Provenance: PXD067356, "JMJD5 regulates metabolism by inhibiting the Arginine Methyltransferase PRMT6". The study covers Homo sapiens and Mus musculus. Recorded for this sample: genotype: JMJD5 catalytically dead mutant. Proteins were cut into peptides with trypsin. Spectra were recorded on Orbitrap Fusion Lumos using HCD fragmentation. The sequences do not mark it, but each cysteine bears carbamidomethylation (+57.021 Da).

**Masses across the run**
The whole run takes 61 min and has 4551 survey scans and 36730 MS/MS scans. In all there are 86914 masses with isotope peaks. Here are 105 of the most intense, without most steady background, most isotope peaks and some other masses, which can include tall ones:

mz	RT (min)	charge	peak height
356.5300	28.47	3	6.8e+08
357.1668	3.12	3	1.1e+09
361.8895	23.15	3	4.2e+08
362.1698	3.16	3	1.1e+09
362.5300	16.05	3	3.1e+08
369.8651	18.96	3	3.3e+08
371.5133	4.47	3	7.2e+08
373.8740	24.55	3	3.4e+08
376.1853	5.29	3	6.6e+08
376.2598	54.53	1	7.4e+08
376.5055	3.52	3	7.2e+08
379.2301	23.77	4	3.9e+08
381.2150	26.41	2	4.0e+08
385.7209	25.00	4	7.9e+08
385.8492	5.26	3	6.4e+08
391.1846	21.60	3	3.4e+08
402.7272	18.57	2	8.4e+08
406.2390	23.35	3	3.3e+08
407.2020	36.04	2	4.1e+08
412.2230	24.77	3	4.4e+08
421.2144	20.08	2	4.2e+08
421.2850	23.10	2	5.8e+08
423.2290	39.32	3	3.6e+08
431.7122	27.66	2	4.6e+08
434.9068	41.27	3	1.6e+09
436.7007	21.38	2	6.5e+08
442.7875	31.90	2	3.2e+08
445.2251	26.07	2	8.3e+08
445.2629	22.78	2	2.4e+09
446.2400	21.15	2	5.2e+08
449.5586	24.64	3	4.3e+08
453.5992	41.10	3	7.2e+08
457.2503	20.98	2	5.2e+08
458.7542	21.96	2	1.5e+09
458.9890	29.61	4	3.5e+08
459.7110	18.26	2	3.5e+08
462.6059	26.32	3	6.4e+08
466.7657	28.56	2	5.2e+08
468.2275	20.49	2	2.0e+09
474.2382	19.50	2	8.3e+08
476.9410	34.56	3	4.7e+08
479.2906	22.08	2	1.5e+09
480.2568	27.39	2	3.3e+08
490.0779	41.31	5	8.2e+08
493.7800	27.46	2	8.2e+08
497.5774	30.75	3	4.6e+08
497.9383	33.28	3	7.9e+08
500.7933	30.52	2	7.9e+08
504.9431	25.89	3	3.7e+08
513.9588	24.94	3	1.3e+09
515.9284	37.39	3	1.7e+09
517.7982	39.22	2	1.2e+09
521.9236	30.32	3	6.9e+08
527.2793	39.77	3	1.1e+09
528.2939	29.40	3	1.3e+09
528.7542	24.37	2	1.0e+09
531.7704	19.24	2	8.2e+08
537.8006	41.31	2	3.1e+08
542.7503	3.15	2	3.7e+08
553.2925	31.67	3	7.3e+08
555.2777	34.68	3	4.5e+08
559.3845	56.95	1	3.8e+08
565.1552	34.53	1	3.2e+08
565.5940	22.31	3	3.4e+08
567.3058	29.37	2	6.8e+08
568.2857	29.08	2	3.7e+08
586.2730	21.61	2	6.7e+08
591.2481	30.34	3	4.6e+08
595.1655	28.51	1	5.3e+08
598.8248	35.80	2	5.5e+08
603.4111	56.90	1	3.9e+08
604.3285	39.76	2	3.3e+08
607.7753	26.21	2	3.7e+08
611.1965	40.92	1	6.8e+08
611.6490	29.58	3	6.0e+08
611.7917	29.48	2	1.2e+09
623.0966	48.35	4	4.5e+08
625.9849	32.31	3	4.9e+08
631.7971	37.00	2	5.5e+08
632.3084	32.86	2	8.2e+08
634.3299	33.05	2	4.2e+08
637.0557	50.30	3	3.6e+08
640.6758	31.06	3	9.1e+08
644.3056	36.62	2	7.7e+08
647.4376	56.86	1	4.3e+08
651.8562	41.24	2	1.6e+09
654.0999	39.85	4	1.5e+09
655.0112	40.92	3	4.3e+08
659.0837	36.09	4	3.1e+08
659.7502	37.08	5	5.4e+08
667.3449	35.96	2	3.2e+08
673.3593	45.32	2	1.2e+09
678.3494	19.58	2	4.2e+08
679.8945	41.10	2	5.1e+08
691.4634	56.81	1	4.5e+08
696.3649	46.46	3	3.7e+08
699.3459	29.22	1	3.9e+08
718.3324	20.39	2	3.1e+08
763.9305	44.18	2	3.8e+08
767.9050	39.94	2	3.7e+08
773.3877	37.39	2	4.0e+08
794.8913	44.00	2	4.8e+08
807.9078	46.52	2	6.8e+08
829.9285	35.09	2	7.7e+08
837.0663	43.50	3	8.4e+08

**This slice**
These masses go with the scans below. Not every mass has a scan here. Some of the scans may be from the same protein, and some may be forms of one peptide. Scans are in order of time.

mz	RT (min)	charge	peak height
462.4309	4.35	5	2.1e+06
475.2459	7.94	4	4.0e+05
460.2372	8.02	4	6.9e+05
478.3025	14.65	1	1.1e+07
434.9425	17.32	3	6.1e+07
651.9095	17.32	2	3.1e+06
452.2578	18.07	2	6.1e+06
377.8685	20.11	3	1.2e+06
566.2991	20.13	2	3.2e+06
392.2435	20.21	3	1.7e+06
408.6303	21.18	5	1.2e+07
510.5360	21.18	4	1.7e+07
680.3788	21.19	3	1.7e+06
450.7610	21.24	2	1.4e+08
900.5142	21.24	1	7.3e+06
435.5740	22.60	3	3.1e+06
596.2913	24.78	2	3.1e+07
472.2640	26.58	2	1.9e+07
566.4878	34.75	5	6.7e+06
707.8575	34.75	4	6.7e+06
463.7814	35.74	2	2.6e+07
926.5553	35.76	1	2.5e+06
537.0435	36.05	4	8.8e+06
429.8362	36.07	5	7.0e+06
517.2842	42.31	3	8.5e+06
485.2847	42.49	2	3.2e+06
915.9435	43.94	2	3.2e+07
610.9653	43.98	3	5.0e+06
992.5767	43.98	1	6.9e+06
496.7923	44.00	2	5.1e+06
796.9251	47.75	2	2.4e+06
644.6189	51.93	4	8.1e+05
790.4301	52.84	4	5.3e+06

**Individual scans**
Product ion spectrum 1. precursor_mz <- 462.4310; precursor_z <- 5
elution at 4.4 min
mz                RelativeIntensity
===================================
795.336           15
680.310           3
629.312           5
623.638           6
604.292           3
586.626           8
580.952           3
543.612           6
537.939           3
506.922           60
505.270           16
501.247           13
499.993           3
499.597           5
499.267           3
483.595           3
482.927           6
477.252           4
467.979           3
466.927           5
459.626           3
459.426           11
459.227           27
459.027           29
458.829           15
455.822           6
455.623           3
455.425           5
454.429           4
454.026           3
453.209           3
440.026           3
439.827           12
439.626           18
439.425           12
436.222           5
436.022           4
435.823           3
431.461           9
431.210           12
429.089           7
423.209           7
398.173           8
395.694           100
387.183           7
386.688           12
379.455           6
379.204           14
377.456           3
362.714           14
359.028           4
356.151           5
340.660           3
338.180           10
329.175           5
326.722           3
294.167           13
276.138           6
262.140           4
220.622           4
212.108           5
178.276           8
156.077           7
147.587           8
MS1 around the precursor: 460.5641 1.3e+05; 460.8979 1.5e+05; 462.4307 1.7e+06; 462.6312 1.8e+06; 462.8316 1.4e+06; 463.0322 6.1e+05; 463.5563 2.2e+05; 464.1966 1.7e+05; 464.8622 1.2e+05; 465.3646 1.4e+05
Matched peaks: nothing assigned
Best match: unidentified

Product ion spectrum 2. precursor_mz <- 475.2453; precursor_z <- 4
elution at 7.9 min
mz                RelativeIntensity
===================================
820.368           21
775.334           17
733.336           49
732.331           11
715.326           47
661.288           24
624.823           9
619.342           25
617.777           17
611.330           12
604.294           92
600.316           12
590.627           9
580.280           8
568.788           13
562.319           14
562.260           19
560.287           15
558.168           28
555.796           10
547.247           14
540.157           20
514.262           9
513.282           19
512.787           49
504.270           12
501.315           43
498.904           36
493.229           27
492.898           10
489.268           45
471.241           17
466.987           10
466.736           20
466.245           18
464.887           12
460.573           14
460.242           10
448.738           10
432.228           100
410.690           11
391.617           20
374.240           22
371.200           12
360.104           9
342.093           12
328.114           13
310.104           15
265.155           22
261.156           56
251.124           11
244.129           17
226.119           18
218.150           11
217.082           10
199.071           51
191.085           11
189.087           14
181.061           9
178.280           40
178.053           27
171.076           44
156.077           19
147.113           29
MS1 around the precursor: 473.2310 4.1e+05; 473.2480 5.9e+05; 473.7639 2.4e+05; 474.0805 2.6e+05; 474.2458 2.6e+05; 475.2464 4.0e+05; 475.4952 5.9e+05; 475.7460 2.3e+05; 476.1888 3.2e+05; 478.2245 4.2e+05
Matched peaks: 147.113 is y1 +K, 501.315 is y4 +PRT, 512.787 is y8^2+, 562.319 is y9^2+ +V, 619.342 is y10^2+ +N, 547.247 is b5, 661.288 is b6 +N, 775.334 is b7 +N, 580.280 is b10^2+ +VER, 498.904 is b13^3+ +HTP, 504.270 is y8-NH3^2+
Best match: SDRSTNNVERHTPRTK
Certainty: near certain
Probable co-eluting peptide: ESEDDLNK (2+), giving 217.082 is b2, 261.156 is y2, 374.240 is y3, 489.268 is y4, 604.294 is y5, 733.336 is y6, 820.368 is y7

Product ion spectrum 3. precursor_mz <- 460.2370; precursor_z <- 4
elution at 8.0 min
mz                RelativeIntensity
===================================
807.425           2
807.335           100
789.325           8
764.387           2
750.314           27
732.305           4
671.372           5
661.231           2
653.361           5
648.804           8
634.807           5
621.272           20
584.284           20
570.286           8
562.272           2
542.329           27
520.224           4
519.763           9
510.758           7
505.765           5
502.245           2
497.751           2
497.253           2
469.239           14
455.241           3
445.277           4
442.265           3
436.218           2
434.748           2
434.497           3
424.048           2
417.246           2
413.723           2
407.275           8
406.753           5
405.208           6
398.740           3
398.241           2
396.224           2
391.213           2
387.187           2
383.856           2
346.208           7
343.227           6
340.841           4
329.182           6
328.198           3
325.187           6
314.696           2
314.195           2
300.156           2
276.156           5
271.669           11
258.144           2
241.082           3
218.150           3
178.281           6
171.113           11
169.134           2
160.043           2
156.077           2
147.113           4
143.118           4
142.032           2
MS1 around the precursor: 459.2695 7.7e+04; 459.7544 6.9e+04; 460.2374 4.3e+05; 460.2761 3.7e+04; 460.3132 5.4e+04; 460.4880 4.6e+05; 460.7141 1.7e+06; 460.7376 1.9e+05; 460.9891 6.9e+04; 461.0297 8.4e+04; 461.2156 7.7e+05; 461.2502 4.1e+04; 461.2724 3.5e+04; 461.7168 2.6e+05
Matched peaks: 147.113 is y1 +K, 218.150 is y2 +A, 346.208 is y3 +Q, 445.277 is y4 +V, 542.329 is y5 +P, 271.669 is y5^2+, 671.372 is y6 +E, 405.208 is b7^2+, 469.239 is b8^2+ +Q, 519.763 is b9^2+ +T, 584.284 is b10^2+ +E, 648.804 is b11^2+ +E, 328.198 is y3-H2O, 329.182 is y3-NH3, 653.361 is y6-H2O, 497.253 is b4-NH3, 510.758 is b9-H2O^2+, 325.187 is internal-PVQ, 396.224 is internal-PVQA
Best match: SRNRHSAQTEEPVQAK
Certainty: near certain

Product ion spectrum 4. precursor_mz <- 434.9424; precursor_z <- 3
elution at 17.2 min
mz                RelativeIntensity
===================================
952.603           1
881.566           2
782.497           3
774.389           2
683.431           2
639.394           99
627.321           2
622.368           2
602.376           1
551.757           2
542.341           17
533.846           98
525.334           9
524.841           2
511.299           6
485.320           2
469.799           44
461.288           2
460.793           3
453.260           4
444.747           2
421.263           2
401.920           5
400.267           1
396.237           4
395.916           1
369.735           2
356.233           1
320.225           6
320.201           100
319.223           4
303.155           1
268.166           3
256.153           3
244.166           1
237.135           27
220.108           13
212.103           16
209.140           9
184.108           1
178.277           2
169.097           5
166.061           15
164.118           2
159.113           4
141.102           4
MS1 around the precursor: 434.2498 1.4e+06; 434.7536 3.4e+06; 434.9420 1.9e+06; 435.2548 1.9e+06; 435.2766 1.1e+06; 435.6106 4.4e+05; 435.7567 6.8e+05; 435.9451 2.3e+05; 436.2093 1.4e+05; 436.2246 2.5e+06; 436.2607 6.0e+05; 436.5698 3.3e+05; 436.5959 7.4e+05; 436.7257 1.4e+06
Matched peaks: 400.267 is y6^2+, 485.320 is y8^2+ +AV, 533.846 is y9^2+ +P, 356.233 is y9^3+, 602.376 is y10^2+ +H, 401.920 is y10^3+, 237.135 is b2 +VH, 683.431 is y5-NH3, 782.497 is y6-NH3, 881.566 is y7-NH3, 952.603 is y8-NH3, 525.334 is y9-NH3^2+, 209.140 is a2, 268.166 is internal-PAV
Best match: VHPAVVIRQRK
Certainty: very likely

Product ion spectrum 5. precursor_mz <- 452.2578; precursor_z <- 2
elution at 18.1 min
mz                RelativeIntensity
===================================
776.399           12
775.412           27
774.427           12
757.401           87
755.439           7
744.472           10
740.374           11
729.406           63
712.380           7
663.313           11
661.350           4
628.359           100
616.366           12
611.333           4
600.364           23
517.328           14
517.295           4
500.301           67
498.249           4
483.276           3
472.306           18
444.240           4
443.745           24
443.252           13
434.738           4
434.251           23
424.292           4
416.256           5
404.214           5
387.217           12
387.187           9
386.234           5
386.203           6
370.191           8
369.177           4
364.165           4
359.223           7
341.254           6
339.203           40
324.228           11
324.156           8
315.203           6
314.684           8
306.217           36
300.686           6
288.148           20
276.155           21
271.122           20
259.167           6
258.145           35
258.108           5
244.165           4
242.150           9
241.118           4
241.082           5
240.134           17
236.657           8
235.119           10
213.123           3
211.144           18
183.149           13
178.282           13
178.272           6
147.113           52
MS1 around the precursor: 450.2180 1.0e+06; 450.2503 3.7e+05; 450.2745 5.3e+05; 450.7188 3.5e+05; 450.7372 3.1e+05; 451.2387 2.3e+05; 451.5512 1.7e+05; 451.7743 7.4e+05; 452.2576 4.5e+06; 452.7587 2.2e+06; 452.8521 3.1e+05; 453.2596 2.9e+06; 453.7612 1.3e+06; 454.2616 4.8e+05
Matched peaks: 147.113 is y1 +K, 276.155 is y2 +E, 404.214 is y3 +Q, 517.295 is y4 +L, 616.366 is y5 +V, 288.148 is b2 +MR, 387.217 is b3 +V, 500.301 is b4 +L, 628.359 is b5 +Q, 314.684 is b5^2+, 757.401 is b6 +E, 258.145 is y2-H2O, 386.203 is y3-H2O, 387.187 is y3-NH3, 755.439 is y6-NH3, 271.122 is b2-NH3, 370.191 is b3-NH3, 483.276 is b4-NH3, 611.333 is b5-NH3, 740.374 is b6-NH3, 359.223 is a3, 472.306 is a4, 600.364 is a5, 729.406 is a6, 443.252 is precursor-H2O^2+, 443.745 is precursor-NH3^2+, 242.150 is internal-LQ, 258.108 is internal-QE
Best match: MRVLQEK
Certainty: near certain

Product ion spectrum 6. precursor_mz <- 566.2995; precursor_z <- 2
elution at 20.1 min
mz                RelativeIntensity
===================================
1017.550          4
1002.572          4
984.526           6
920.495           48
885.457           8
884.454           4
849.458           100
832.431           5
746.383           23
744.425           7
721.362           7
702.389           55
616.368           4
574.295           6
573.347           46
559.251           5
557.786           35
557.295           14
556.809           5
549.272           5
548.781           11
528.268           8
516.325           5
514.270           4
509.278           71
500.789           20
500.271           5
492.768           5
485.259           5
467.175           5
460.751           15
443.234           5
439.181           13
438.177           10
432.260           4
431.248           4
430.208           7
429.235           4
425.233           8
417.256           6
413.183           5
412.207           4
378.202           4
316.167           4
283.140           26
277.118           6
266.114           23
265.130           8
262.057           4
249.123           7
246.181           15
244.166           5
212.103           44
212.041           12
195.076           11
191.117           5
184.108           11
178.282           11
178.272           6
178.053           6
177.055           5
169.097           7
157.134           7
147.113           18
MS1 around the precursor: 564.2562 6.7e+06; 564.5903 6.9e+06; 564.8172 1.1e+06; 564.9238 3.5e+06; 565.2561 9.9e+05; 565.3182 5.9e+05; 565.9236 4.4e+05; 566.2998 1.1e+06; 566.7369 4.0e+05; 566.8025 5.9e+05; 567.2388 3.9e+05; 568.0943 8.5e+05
Matched peaks: 147.113 is y1 +K, 417.256 is y3 +NR, 516.325 is y4 +V, 573.347 is y5 +G, 702.389 is y6 +E, 849.458 is y7 +F, 425.233 is y7^2+, 920.495 is y8 +A, 460.751 is y8^2+, 1017.550 is y9 +P, 509.278 is y9^2+, 212.103 is b2 +NP, 283.140 is b3 +A, 430.208 is b4 +F, 559.251 is b5 +E, 832.431 is y7-NH3, 500.271 is y9-H2O^2+, 195.076 is b2-NH3, 265.130 is b3-H2O, 266.114 is b3-NH3, 413.183 is b4-NH3, 184.108 is a2, 557.295 is precursor-H2O^2+, 557.786 is precursor-NH3^2+, 169.097 is internal-PA, 249.123 is internal-FE-CO, 277.118 is internal-FE, 316.167 is internal-PAF
Best match: NPAFEGVNRK
Certainty: near certain

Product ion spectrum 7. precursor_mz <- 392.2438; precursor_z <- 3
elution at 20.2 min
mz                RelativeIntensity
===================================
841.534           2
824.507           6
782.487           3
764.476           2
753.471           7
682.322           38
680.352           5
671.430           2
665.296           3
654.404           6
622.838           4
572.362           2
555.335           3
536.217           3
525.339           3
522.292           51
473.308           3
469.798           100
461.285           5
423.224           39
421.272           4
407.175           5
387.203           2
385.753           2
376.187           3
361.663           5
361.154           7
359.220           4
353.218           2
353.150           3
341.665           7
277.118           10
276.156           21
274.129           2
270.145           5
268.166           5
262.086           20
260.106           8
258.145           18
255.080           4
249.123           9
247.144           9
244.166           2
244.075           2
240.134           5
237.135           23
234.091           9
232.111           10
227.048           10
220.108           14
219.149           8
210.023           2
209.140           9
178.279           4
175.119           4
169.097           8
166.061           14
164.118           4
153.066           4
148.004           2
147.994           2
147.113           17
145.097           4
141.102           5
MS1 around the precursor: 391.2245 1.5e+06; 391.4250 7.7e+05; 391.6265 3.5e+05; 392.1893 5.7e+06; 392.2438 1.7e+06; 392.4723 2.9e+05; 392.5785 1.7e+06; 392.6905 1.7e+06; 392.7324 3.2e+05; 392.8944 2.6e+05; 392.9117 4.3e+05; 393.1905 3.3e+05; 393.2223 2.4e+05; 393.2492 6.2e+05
Relative to scan 4, this peptide measures about 128.10 Da lighter. Shared peaks include scan 4's b2. Shifted by that mass, divided by the ion's charge: that scan's y8^2+ to 421.272 (y7^2+ here), y9^2+ to 469.798 (y8^2+ here), y10^3+ to 359.220 (y9^3+ here).
Matched peaks: 175.119 is y1 +R, 572.362 is y4 +IRQ, 671.430 is y5 +V, 385.753 is y6^2+ +V, 841.534 is y7 +A, 421.272 is y7^2+, 469.798 is y8^2+ +P, 359.220 is y9^3+ +H, 237.135 is b2 +VH, 555.335 is y4-NH3, 654.404 is y5-NH3, 753.471 is y6-NH3, 824.507 is y7-NH3, 461.285 is y8-NH3^2+, 209.140 is a2, 268.166 is internal-PAV
Best match: VHPAVVIRQR
Certainty: near certain

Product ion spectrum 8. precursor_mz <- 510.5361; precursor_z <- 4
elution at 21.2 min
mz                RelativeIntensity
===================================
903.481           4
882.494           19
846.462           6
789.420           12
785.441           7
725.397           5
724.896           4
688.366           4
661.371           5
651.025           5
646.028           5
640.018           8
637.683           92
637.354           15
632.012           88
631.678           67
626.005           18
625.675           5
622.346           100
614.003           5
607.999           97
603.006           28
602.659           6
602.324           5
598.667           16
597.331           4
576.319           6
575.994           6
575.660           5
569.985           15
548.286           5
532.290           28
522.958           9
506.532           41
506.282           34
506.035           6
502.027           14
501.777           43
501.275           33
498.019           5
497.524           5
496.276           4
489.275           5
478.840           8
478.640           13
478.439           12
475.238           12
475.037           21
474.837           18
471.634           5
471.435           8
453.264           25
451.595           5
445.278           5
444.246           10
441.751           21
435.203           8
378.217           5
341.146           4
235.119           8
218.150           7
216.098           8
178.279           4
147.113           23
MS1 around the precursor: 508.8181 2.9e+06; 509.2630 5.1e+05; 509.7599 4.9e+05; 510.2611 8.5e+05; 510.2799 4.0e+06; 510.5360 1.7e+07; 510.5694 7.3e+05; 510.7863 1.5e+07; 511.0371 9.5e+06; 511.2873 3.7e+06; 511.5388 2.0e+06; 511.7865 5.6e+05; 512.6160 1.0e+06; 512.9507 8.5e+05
Matched peaks: 147.113 is y1 +K, 218.150 is y2 +A, 445.278 is y4 +LN, 688.366 is y6 +NE, 216.098 is b2 +SQ, 378.217 is b6^2+, 489.275 is b12^3+, 532.290 is b13^3+ +E, 569.985 is b14^3+ +L, 607.999 is b15^3+ +N, 631.678 is b16^3+ +A, 724.896 is b12-NH3^2+, 789.420 is b13-NH3^2+, 506.035 is precursor-H2O^4+, 506.282 is precursor-NH3^4+, 506.532 is precursor-NH3^4+ isotope, 632.012 is b16^3+ isotope, 725.397 is b12-NH3^2+ isotope
Best match: SQNLRRLQAQRNELNAK
Certainty: near certain
Probable co-eluting peptide: HPEVLPAEK (2+), giving 235.119 is b2, 444.246 is y4, 576.319 is b5, 785.441 is y7, 882.494 is y8

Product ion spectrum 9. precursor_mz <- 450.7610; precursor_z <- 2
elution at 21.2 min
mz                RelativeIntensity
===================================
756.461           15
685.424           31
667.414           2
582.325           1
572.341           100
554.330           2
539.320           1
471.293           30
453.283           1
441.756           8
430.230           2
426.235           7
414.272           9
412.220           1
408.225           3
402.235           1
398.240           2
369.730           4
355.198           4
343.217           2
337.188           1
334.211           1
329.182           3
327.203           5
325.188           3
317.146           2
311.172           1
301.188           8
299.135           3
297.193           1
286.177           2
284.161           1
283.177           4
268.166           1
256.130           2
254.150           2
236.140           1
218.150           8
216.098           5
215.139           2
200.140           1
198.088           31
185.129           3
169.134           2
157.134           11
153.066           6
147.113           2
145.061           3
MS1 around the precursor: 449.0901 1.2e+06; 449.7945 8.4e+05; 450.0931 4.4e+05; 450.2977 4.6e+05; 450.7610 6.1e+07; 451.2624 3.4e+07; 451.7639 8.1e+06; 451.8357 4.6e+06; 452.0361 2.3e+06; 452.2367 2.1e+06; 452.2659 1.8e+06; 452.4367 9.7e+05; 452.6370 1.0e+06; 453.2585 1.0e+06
Matched peaks: 147.113 is y1 +K, 218.150 is y2 +A, 414.272 is y4 +PV, 471.293 is y5 +G, 572.341 is y6 +T, 685.424 is y7 +I, 343.217 is y7^2+, 756.461 is y8 +A, 145.061 is b2 +GS, 216.098 is b3 +A, 329.182 is b4 +I, 430.230 is b5 +T, 200.140 is y2-H2O, 554.330 is y6-H2O, 667.414 is y7-H2O, 334.211 is y7-H2O^2+, 369.730 is y8-H2O^2+, 198.088 is b3-H2O, 311.172 is b4-H2O, 412.220 is b5-H2O, 301.188 is a4, 402.235 is a5, 441.756 is precursor-H2O^2+, 157.134 is internal-AI-CO, 185.129 is internal-AI, 215.139 is internal-IT, 254.150 is internal-GPV, 256.130 is internal-TGP, 268.166 is internal-PVA, 286.177 is internal-AIT, 325.188 is internal-GPVA, 355.198 is internal-TGPV
Best match: GSAITGPVAK
Certainty: near certain

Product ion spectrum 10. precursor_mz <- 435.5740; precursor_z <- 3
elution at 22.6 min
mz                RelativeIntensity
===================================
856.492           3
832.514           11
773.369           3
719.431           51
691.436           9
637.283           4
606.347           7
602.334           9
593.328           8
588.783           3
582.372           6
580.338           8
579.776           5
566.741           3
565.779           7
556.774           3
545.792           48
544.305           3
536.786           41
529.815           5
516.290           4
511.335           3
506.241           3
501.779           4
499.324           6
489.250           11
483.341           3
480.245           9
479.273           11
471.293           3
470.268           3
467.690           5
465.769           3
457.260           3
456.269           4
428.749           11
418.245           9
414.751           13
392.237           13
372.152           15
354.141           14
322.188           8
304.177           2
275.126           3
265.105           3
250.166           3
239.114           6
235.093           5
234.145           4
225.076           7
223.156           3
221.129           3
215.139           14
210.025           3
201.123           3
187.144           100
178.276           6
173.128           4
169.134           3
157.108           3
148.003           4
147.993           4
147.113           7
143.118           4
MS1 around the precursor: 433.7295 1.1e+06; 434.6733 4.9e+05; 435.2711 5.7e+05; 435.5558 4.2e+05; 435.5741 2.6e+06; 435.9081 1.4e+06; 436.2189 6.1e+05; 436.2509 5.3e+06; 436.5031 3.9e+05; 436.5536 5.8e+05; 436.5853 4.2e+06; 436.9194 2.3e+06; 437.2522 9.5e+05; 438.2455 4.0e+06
Matched peaks: 235.093 is y2 +TD, 372.152 is y3 +H, 489.250 is y9^2+, 545.792 is y10^2+ +L, 602.334 is y11^2+ +L, 215.139 is b2 +TL, 354.141 is y3-H2O, 480.245 is y9-H2O^2+, 536.786 is y10-H2O^2+, 593.328 is y11-H2O^2+, 187.144 is a2, 239.114 is internal-HT, 275.126 is internal-HH
Best match: TLLARAVAHHTD
Certainty: likely

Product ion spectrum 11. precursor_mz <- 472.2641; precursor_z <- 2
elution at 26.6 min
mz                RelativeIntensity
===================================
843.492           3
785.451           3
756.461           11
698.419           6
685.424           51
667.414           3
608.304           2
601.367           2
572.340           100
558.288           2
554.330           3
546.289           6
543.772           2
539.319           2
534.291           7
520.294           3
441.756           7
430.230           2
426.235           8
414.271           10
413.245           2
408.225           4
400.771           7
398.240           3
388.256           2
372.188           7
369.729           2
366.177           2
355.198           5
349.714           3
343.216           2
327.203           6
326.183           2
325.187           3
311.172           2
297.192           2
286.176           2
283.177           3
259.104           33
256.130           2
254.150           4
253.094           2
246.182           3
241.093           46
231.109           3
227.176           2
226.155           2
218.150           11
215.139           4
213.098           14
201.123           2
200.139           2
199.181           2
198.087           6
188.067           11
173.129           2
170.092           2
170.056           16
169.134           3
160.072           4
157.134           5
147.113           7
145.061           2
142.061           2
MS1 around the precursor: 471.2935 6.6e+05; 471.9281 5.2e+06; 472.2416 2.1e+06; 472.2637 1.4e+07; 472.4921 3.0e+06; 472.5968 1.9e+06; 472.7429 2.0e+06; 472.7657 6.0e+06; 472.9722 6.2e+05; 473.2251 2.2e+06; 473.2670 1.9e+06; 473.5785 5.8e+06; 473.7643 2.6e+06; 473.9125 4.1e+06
Compared with scan 9, this peptide measures about 43.01 Da heavier. Shared peaks include scan 9's y1, y2, y4, y6, y7, y7^2+ and y8. Moved by the same mass: scan 9's b2 to 188.067, b3 to 259.104, b4 to 372.188.
Matched peaks: 147.113 is y1 +K, 218.150 is y2 +A, 414.271 is y4 +PV, 572.340 is y6 +TG, 685.424 is y7 +I, 343.216 is y7^2+, 756.461 is y8 +A, 843.492 is y9 +S, 188.067 is b2 +[+43.0058]-GS, 259.104 is b3 +A, 372.188 is b4 +I, 200.139 is y2-H2O, 201.123 is y2-NH3, 554.330 is y6-H2O, 667.414 is y7-H2O, 369.729 is y8-H2O^2+, 413.245 is y9-H2O^2+, 170.056 is b2-H2O, 241.093 is b3-H2O, 160.072 is a2, 231.109 is a3, 215.139 is internal-IT, 254.150 is internal-GPV, 256.130 is internal-TGP, 286.176 is internal-AIT, 325.187 is internal-GPVA, 355.198 is internal-TGPV
Best match: [+43.0058]-GSAITGPVAK
Certainty: very likely

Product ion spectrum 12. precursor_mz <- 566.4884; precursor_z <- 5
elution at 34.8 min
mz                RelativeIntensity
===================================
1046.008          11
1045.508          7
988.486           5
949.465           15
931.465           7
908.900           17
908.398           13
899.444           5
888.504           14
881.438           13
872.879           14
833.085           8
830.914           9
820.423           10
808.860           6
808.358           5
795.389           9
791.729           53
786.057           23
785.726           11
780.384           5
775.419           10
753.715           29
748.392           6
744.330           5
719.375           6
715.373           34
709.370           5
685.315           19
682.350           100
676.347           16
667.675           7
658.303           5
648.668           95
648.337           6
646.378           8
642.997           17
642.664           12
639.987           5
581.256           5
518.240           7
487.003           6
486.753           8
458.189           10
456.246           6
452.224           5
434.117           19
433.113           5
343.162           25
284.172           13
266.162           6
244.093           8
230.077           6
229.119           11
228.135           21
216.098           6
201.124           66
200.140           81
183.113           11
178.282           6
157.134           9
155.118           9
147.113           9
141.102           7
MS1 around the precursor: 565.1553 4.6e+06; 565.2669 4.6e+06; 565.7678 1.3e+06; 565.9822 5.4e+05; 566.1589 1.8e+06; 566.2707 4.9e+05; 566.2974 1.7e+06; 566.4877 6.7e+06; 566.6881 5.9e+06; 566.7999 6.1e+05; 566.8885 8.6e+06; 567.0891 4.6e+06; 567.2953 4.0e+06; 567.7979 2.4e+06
Matched peaks: 147.113 is y1 +K, 284.172 is y2 +H, 748.392 is y6, 648.668 is y16^3+, 682.350 is y17^3+ +T, 715.373 is y18^3+ +V, 753.715 is y19^3+ +D, 791.729 is y20^3+ +N, 228.135 is b2 +NI, 343.162 is b3 +D, 456.246 is b4 +I, 685.315 is b6 +ND, 266.162 is y2-H2O, 200.140 is a2, 183.113 is internal-VT-H2O, 201.124 is internal-VT, 229.119 is internal-ID, 230.077 is internal-ND, 458.189 is internal-DIND
Best match: NIDINDVTPNCRVALRNDSYTLHK
Certainty: very likely

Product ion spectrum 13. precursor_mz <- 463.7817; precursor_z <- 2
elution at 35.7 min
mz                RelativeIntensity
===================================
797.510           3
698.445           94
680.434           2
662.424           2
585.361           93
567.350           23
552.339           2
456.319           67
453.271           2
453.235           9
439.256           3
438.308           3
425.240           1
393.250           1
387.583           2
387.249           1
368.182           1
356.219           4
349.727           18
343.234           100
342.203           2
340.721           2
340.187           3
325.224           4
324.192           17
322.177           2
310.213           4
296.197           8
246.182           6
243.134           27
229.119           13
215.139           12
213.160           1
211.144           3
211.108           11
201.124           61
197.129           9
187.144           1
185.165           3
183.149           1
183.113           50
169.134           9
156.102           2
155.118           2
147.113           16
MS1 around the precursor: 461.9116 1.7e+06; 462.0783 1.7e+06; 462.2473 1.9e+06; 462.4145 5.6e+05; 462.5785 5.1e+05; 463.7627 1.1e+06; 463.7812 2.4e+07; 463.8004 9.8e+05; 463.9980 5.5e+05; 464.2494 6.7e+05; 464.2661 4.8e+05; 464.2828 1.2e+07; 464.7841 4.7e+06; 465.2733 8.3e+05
Matched peaks: 147.113 is y1 +K, 246.182 is y2 +V, 343.234 is y3 +P, 456.319 is y4 +L, 585.361 is y5 +E, 698.445 is y6 +I, 349.727 is y6^2+, 797.510 is y7 +V, 229.119 is b2 +EV, 342.203 is b3 +I, 325.224 is y3-H2O, 438.308 is y4-H2O, 567.350 is y5-H2O, 680.434 is y6-H2O, 340.721 is y6-H2O^2+, 211.108 is b2-H2O, 324.192 is b3-H2O, 453.235 is b4-H2O, 201.124 is a2, 169.134 is internal-PV-CO, 183.149 is internal-LP-CO, 185.165 is internal-VI-CO, 197.129 is internal-PV, 211.144 is internal-LP, 213.160 is internal-VI, 215.139 is internal-IE-CO, 243.134 is internal-IE, 310.213 is internal-LPV, 322.177 is internal-ELP-H2O, 340.187 is internal-ELP, 356.219 is internal-IEL, 439.256 is internal-ELPV, 453.271 is internal-IELP
Best match: EVIELPVK
Certainty: near certain

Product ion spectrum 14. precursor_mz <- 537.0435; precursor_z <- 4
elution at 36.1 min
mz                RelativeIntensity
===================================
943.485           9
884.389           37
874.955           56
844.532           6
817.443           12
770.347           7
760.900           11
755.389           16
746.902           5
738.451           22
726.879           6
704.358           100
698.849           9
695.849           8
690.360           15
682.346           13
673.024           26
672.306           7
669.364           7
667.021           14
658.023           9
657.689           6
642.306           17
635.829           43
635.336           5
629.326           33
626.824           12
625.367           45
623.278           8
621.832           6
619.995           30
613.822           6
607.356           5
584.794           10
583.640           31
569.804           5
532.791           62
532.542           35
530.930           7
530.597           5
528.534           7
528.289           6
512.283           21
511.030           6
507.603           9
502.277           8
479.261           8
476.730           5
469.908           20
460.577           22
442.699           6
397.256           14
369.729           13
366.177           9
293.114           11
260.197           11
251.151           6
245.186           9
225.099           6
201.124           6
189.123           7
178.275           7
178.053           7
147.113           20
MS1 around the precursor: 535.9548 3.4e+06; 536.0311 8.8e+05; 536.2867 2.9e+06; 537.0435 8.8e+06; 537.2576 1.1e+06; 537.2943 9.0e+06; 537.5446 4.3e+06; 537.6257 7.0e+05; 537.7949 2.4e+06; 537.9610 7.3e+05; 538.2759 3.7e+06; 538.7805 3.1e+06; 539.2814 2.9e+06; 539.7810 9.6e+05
Matched peaks: 147.113 is y1 +K, 260.197 is y2 +L, 397.256 is y3 +H, 512.283 is y4 +D, 625.367 is y5 +I, 738.451 is y6 +L, 369.729 is y6^2+, 672.306 is b6, 635.829 is b11^2+, 704.358 is b12^2+ +H, 469.908 is b12^3+, 760.900 is b13^2+ +L, 507.603 is b13^3+, 817.443 is b14^2+ +I, 874.955 is b15^2+ +D, 583.640 is b15^3+, 943.485 is b16^2+ +H, 629.326 is b16^3+, 667.021 is b17^3+ +L, 607.356 is y5-H2O, 626.824 is b11-H2O^2+, 695.849 is b12-NH3^2+, 532.542 is precursor-H2O^4+, 532.791 is precursor-NH3^4+, 251.151 is internal-HL, 366.177 is internal-IDH, 479.261 is internal-HLID
Best match: NERSANVERLTHLIDHLK
Certainty: very likely

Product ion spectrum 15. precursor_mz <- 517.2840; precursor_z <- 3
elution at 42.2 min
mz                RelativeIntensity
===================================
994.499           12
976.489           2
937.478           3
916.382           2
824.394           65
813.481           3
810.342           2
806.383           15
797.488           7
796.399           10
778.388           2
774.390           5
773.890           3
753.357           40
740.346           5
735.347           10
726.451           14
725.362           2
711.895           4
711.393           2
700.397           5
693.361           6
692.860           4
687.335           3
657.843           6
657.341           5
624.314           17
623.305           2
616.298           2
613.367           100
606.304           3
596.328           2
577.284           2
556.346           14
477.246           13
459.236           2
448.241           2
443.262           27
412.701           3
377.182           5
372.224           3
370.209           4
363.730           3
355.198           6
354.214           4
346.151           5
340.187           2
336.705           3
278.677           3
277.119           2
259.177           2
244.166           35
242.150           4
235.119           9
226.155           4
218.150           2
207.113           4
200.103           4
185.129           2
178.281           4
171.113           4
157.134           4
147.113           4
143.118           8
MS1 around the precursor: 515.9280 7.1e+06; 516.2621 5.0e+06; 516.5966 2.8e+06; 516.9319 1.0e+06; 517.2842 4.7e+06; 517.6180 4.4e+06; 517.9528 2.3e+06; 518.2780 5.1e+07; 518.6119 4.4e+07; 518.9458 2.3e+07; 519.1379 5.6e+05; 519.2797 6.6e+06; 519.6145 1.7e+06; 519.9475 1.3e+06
Matched peaks: 147.113 is y1 +K, 244.166 is y2 +P, 372.224 is y3 +Q, 443.262 is y4 +A, 556.346 is y5 +I, 278.677 is y5^2+, 613.367 is y6 +G, 726.451 is y7 +L, 363.730 is y7^2+, 797.488 is y8 +A, 235.119 is b2 +HP, 477.246 is b4 +EL, 624.314 is b5 +F, 753.357 is b6 +E, 377.182 is b6^2+, 824.394 is b7 +A, 412.701 is b7^2+, 937.478 is b8 +L, 994.499 is b9 +G, 226.155 is y2-H2O, 354.214 is y3-H2O, 355.198 is y3-NH3, 346.151 is b3-H2O, 459.236 is b4-H2O, 606.304 is b5-H2O, 735.347 is b6-H2O, 806.383 is b7-H2O, 976.489 is b9-H2O, 693.361 is b13-H2O^2+, 725.362 is a6, 796.399 is a7, 143.118 is internal-LG-CO, 157.134 is internal-AL-CO, 171.113 is internal-LG, 185.129 is internal-AL, 200.103 is internal-AQ, 242.150 is internal-ALG, 277.119 is internal-FE, 340.187 is internal-PEL, 370.209 is internal-GIAQ, 616.298 is internal-PELFE, 687.335 is internal-PELFEA
Best match: HPELFEALGIAQPK
Certainty: near certain

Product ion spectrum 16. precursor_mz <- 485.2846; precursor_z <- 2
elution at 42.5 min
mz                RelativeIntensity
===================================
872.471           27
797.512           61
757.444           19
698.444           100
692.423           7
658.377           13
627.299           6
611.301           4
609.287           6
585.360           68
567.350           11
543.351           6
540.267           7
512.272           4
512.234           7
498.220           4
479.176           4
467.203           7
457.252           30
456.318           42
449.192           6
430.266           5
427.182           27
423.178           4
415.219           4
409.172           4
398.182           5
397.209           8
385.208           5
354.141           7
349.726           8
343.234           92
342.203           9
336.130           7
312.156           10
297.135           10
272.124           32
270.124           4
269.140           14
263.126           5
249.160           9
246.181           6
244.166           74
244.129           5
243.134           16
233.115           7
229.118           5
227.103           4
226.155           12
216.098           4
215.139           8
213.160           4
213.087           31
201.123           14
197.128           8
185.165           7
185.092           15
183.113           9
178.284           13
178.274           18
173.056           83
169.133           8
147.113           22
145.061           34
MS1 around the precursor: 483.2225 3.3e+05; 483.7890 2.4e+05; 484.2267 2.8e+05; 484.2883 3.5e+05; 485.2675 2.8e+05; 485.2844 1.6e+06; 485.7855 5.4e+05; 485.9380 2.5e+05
Compared with scan 13, the neutral mass is about 43.01 Da heavier. Shared peaks include that scan's y1, y2, y3, y4, y5, y6, y6^2+ and y7. Shifted by that mass: scan 13's b2 to 272.124, b3 to 385.208.
Matched peaks: 147.113 is y1 +K, 246.181 is y2 +V, 343.234 is y3 +P, 456.318 is y4 +L, 585.360 is y5 +E, 698.444 is y6 +I, 349.726 is y6^2+, 797.512 is y7 +V, 173.056 is b1 +[+43.0058]-E, 272.124 is b2 +V, 385.208 is b3 +I, 567.350 is y5-H2O, 145.061 is a1, 244.129 is a2, 169.133 is internal-PV-CO, 185.165 is internal-VI-CO, 197.128 is internal-PV, 213.160 is internal-VI, 215.139 is internal-IE-CO, 243.134 is internal-IE, 342.203 is internal-VIE
Best match: [+43.0058]-EVIELPVK
Certainty: very likely

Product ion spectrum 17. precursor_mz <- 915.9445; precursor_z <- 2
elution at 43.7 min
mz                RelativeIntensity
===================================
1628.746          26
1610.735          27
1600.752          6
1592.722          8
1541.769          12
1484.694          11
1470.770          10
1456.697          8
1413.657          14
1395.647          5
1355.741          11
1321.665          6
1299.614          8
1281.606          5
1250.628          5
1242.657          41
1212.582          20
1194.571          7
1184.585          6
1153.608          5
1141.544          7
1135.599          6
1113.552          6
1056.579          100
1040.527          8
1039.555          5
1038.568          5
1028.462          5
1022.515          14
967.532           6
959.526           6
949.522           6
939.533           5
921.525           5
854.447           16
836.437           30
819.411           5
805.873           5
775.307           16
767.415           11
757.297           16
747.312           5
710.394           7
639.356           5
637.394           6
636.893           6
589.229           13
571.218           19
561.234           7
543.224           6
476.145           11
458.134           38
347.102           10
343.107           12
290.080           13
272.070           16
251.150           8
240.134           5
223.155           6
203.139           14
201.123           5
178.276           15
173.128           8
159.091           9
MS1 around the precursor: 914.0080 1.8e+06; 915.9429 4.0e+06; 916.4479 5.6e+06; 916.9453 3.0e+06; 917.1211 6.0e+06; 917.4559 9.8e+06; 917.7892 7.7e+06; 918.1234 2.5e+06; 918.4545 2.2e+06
Matched peaks: 203.139 is y2 +IA, 959.526 is y10, 1056.579 is y11 +P, 1242.657 is y12 +W, 1355.741 is y13 +L, 1470.770 is y14 +D, 290.080 is b2 +EC, 476.145 is b4 +AD, 589.229 is b5 +L, 775.307 is b6 +W, 1028.462 is b8 +PR, 1141.544 is b9 +I, 1212.582 is b10 +A, 1299.614 is b11 +S, 1413.657 is b12 +N, 1484.694 is b13 +A, 1628.746 is b15 +GS, 1038.568 is y11-H2O, 1039.555 is y11-NH3, 272.070 is b2-H2O, 343.107 is b3-H2O, 458.134 is b4-H2O, 571.218 is b5-H2O, 757.297 is b6-H2O, 1194.571 is b10-H2O, 1281.606 is b11-H2O, 1395.647 is b12-H2O, 1610.735 is b15-H2O, 805.873 is b15-H2O^2+, 561.234 is a5, 747.312 is a6, 1113.552 is a9, 1184.585 is a10, 1456.697 is a13, 1600.752 is a15, 173.128 is internal-SI-CO, 201.123 is internal-SI, 347.102 is internal-CAD, 639.356 is internal-PRIASN, 159.091 is imm(W)
Best match: ECADLWPRIASNAGSIA
Certainty: near certain

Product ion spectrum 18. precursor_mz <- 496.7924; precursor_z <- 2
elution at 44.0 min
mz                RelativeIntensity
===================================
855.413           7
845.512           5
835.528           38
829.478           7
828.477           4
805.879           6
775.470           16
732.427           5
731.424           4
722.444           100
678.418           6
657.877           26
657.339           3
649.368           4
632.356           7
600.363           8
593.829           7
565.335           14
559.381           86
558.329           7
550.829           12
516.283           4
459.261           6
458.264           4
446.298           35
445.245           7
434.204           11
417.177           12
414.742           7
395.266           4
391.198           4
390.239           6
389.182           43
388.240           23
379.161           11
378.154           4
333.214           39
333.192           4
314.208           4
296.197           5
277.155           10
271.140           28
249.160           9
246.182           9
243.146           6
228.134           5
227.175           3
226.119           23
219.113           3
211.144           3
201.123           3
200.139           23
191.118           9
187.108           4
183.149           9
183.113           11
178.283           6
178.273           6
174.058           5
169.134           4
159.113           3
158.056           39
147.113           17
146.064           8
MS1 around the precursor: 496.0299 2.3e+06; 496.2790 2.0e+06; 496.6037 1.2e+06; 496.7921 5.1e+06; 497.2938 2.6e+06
Matched peaks: 147.113 is y1 +K, 246.182 is y2 +V, 333.214 is y3 +S, 446.298 is y4 +I, 559.381 is y5 +I, 722.444 is y6 +Y, 835.528 is y7 +L, 158.056 is b1 +[+43.0058]-N, 271.140 is b2 +L, 434.204 is b3 +Y, 417.177 is b3-NH3, 243.146 is a2, 159.113 is internal-SV-CO, 183.113 is internal-IS-H2O, 187.108 is internal-SV, 201.123 is internal-IS, 227.175 is internal-II, 249.160 is internal-LY-CO, 277.155 is internal-LY, 296.197 is internal-IIS-H2O, 314.208 is internal-IIS, 390.239 is internal-LYI
Best match: [+43.0058]-NLYIISVK
Certainty: very likely

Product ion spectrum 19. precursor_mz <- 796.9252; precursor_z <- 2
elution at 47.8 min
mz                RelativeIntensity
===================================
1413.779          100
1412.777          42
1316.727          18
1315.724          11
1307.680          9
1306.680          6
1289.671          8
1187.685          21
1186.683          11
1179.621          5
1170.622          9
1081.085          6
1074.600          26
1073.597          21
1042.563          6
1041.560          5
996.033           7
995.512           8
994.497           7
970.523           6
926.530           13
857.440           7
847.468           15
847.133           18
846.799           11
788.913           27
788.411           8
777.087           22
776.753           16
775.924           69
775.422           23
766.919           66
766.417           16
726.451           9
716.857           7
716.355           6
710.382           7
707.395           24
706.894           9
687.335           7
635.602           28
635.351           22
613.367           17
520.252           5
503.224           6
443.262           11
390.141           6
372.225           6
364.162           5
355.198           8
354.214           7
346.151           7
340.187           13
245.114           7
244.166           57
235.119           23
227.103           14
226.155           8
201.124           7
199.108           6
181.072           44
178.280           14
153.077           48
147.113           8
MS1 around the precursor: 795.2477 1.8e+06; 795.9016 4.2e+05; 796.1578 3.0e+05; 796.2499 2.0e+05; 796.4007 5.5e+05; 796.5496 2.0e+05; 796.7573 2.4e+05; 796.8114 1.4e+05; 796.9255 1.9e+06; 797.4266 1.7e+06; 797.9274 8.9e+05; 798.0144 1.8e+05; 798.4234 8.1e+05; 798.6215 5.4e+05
Relative to scan 15, this peptide measures about 43.01 Da heavier. Shared peaks include that scan's y1, y2, y3, y4, y6 and y7. Shifted by that mass: scan 15's b4 to 520.252.
Matched peaks: 147.113 is y1 +K, 244.166 is y2 +P, 372.225 is y3 +Q, 443.262 is y4 +A, 613.367 is y6 +GI, 726.451 is y7 +L, 926.530 is y9 +EA, 1073.597 is y10 +F, 1186.683 is y11 +L, 1315.724 is y12 +E, 1412.777 is y13 +P, 706.894 is y13^2+, 181.072 is b1 +[+43.0058]-H, 520.252 is b4 +PEL, 226.155 is y2-H2O, 354.214 is y3-H2O, 355.198 is y3-NH3, 153.077 is a1, 788.411 is precursor-NH3^2+, 340.187 is internal-PEL, 687.335 is internal-PELFEA, 1074.600 is y10 isotope
Best match: [+43.0058]-HPELFEALGIAQPK
Certainty: very likely

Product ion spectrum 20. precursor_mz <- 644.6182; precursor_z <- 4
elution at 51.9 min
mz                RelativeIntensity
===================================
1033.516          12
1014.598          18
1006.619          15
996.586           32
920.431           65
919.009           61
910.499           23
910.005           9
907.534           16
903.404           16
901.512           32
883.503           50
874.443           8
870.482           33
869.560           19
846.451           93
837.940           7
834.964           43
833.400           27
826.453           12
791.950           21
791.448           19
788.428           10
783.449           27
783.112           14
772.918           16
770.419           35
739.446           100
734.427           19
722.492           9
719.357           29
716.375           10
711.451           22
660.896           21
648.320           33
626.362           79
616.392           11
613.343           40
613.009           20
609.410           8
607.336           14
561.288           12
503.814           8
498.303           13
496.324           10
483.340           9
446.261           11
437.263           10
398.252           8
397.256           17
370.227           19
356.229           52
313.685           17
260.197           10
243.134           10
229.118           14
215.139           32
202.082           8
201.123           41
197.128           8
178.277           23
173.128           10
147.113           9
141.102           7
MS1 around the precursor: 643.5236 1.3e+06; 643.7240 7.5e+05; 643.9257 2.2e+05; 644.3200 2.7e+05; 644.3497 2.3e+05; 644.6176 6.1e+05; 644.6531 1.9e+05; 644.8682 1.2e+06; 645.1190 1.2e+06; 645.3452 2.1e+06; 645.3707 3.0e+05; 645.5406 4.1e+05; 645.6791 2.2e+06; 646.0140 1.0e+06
Matched peaks: 147.113 is y1 +K, 260.197 is y2 +L, 397.256 is y3 +H, 496.324 is y4 +V, 609.410 is y5 +I, 722.492 is y6 +L, 869.560 is y7 +F, 1006.619 is y8 +H, 503.814 is y8^2+, 660.896 is y11^2+ +NSL, 734.427 is y12^2+ +F, 791.448 is y13^2+ +N, 834.964 is y14^2+ +S, 870.482 is y15^2+ +A, 919.009 is y16^2+ +P, 613.009 is y16^3+, 783.112 is y20^3+, 229.118 is b2 +DL, 498.303 is b4 +LR, 626.362 is b5 +Q, 313.685 is b5^2+, 739.446 is b6 +L, 370.227 is b6^2+, 907.534 is b8 +PA, 826.453 is y14-NH3^2+, 910.005 is y16-H2O^2+, 910.499 is y16-NH3^2+, 201.123 is a2, 711.451 is a6, 202.082 is internal-SN, 398.252 is internal-LRQ, 613.343 is y16^3+ isotope, 783.449 is y20^3+ isotope, 791.950 is y13^2+ isotope
Best match: DLLRQLPASNFNSLHFLIVHLK
Certainty: near certain
Probable co-eluting peptide: EIFLRELISNASDALDK (3+), giving 243.134 is b2, 446.261 is y4, 561.288 is y5, 648.320 is y6, 719.357 is y7, 788.428 is b6, 833.400 is y8, 901.512 is b7, 920.431 is y9, 1014.598 is b8, 1033.516 is y10

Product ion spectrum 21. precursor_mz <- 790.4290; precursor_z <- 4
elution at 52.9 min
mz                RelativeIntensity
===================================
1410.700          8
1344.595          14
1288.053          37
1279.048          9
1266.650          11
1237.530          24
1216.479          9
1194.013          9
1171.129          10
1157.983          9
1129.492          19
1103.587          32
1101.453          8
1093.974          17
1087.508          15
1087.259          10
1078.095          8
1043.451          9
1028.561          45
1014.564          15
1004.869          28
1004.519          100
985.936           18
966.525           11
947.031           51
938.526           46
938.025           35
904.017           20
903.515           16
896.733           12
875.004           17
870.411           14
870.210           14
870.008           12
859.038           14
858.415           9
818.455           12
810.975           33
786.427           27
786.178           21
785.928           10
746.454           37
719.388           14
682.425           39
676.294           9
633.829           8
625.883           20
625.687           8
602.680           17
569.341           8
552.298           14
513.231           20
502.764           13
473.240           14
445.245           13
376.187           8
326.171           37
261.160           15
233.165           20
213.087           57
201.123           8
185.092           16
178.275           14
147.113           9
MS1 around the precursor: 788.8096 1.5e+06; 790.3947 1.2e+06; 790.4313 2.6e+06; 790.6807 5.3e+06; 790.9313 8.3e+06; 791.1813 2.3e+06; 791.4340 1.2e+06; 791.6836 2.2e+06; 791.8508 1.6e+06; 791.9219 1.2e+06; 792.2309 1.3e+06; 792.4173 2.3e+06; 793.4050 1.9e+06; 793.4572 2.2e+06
Matched peaks: 147.113 is y1 +K, 719.388 is y6, 818.455 is y7 +V, 1004.519 is y9 +GE, 502.764 is y9^2+, 1103.587 is y10 +V, 552.298 is y10^2+, 1266.650 is y11 +Y, 633.829 is y11^2+, 1410.700 is y13 +GS, 569.341 is b9^2+, 625.883 is b10^2+ +L, 682.425 is b11^2+ +L, 746.454 is b12^2+ +Q, 810.975 is b13^2+ +E, 875.004 is b14^2+ +Q, 903.515 is b15^2+ +G, 602.680 is b15^3+, 947.031 is b16^2+ +S, 1028.561 is b17^2+ +Y, 1078.095 is b18^2+ +V, 1171.129 is b20^2+ +GE, 966.525 is b25^3+, 1004.869 is b26^3+ +D, 233.165 is b4-NH3^2+, 938.025 is b16-H2O^2+, 938.526 is b16-NH3^2+, 785.928 is precursor-H2O^4+, 786.178 is precursor-NH3^4+, 786.427 is precursor-NH3^4+ isotope, 904.017 is b15^2+ isotope
Best match: VRLLREELQLLQEQGSYVGEVVRAMDK
Certainty: near certain

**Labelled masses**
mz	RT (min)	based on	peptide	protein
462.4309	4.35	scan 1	unlabelled	-
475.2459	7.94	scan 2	SDRSTNNVERHTPRTK	ARHGAP29
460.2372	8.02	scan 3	SRNRHSAQTEEPVQAK	PCM1
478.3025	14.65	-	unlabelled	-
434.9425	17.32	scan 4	VHPAVVIRQRK	RPL23
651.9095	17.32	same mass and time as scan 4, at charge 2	VHPAVVIRQRK	RPL23
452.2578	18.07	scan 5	MRVLQEK	PCM1
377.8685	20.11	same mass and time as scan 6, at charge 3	NPAFEGVNRK	ARHGAP29
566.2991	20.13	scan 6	NPAFEGVNRK	ARHGAP29
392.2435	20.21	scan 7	VHPAVVIRQR	RPL23
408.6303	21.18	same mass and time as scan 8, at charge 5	SQNLRRLQAQRNELNAK	PSMC5
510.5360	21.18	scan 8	SQNLRRLQAQRNELNAK	PSMC5
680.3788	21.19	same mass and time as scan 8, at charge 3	SQNLRRLQAQRNELNAK	PSMC5
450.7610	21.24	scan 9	GSAITGPVAK	RPL23
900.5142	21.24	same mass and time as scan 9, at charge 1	GSAITGPVAK	RPL23
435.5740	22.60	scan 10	TLLARAVAHHTD (uncertain)	PSMC5, if the peptide is right
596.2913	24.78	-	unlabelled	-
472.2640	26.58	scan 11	[+43.0058]-GSAITGPVAK	RPL23
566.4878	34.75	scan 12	NIDINDVTPNCRVALRNDSYTLHK	PSMC5
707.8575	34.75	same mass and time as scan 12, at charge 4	NIDINDVTPNCRVALRNDSYTLHK	PSMC5
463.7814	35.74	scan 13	EVIELPVK	PSMC5
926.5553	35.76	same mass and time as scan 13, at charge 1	EVIELPVK	PSMC5
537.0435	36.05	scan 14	NERSANVERLTHLIDHLK	PCM1
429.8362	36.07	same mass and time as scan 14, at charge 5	NERSANVERLTHLIDHLK	PCM1
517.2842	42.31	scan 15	HPELFEALGIAQPK	PSMC5
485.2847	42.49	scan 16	[+43.0058]-EVIELPVK	PSMC5
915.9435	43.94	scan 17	ECADLWPRIASNAGSIA	RPL23
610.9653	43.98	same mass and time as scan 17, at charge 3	ECADLWPRIASNAGSIA	RPL23
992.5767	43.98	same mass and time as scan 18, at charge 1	[+43.0058]-NLYIISVK	RPL23
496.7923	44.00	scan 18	[+43.0058]-NLYIISVK	RPL23
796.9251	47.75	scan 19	[+43.0058]-HPELFEALGIAQPK	PSMC5
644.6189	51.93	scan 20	DLLRQLPASNFNSLHFLIVHLK	ARHGAP29
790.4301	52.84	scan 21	VRLLREELQLLQEQGSYVGEVVRAMDK	PSMC5

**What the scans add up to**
- Scans 2, 6 and 20: 3 peptides of Rho GTPase-activating protein 29 (ARHGAP29, Q52LW3). These scans cover residues 805-826, 999-1014 and 1050-1059 of its 1261 residues.
- Scans 3, 5 and 14: 3 peptides of Pericentriolar material 1 protein (PCM1, Q15154). These scans cover residues 230-247, 400-406 and 1330-1345 of its 2024 residues.
- Scans 4, 7, 9, 11, 17 and 18: 5 peptides of Large ribosomal subunit protein uL14 (RPL23, P62829). These scans cover residues 36-43, 76-86 and 114-140 of its 140 residues.
- Scans 8, 12, 13, 15, 16, 19 and 21: 5 peptides of 26S proteasome regulatory subunit 8 (PSMC5, P62195). These scans cover residues 39-82, 102-125 and 163-184 of its 406 residues. Scan 10 may belong here too.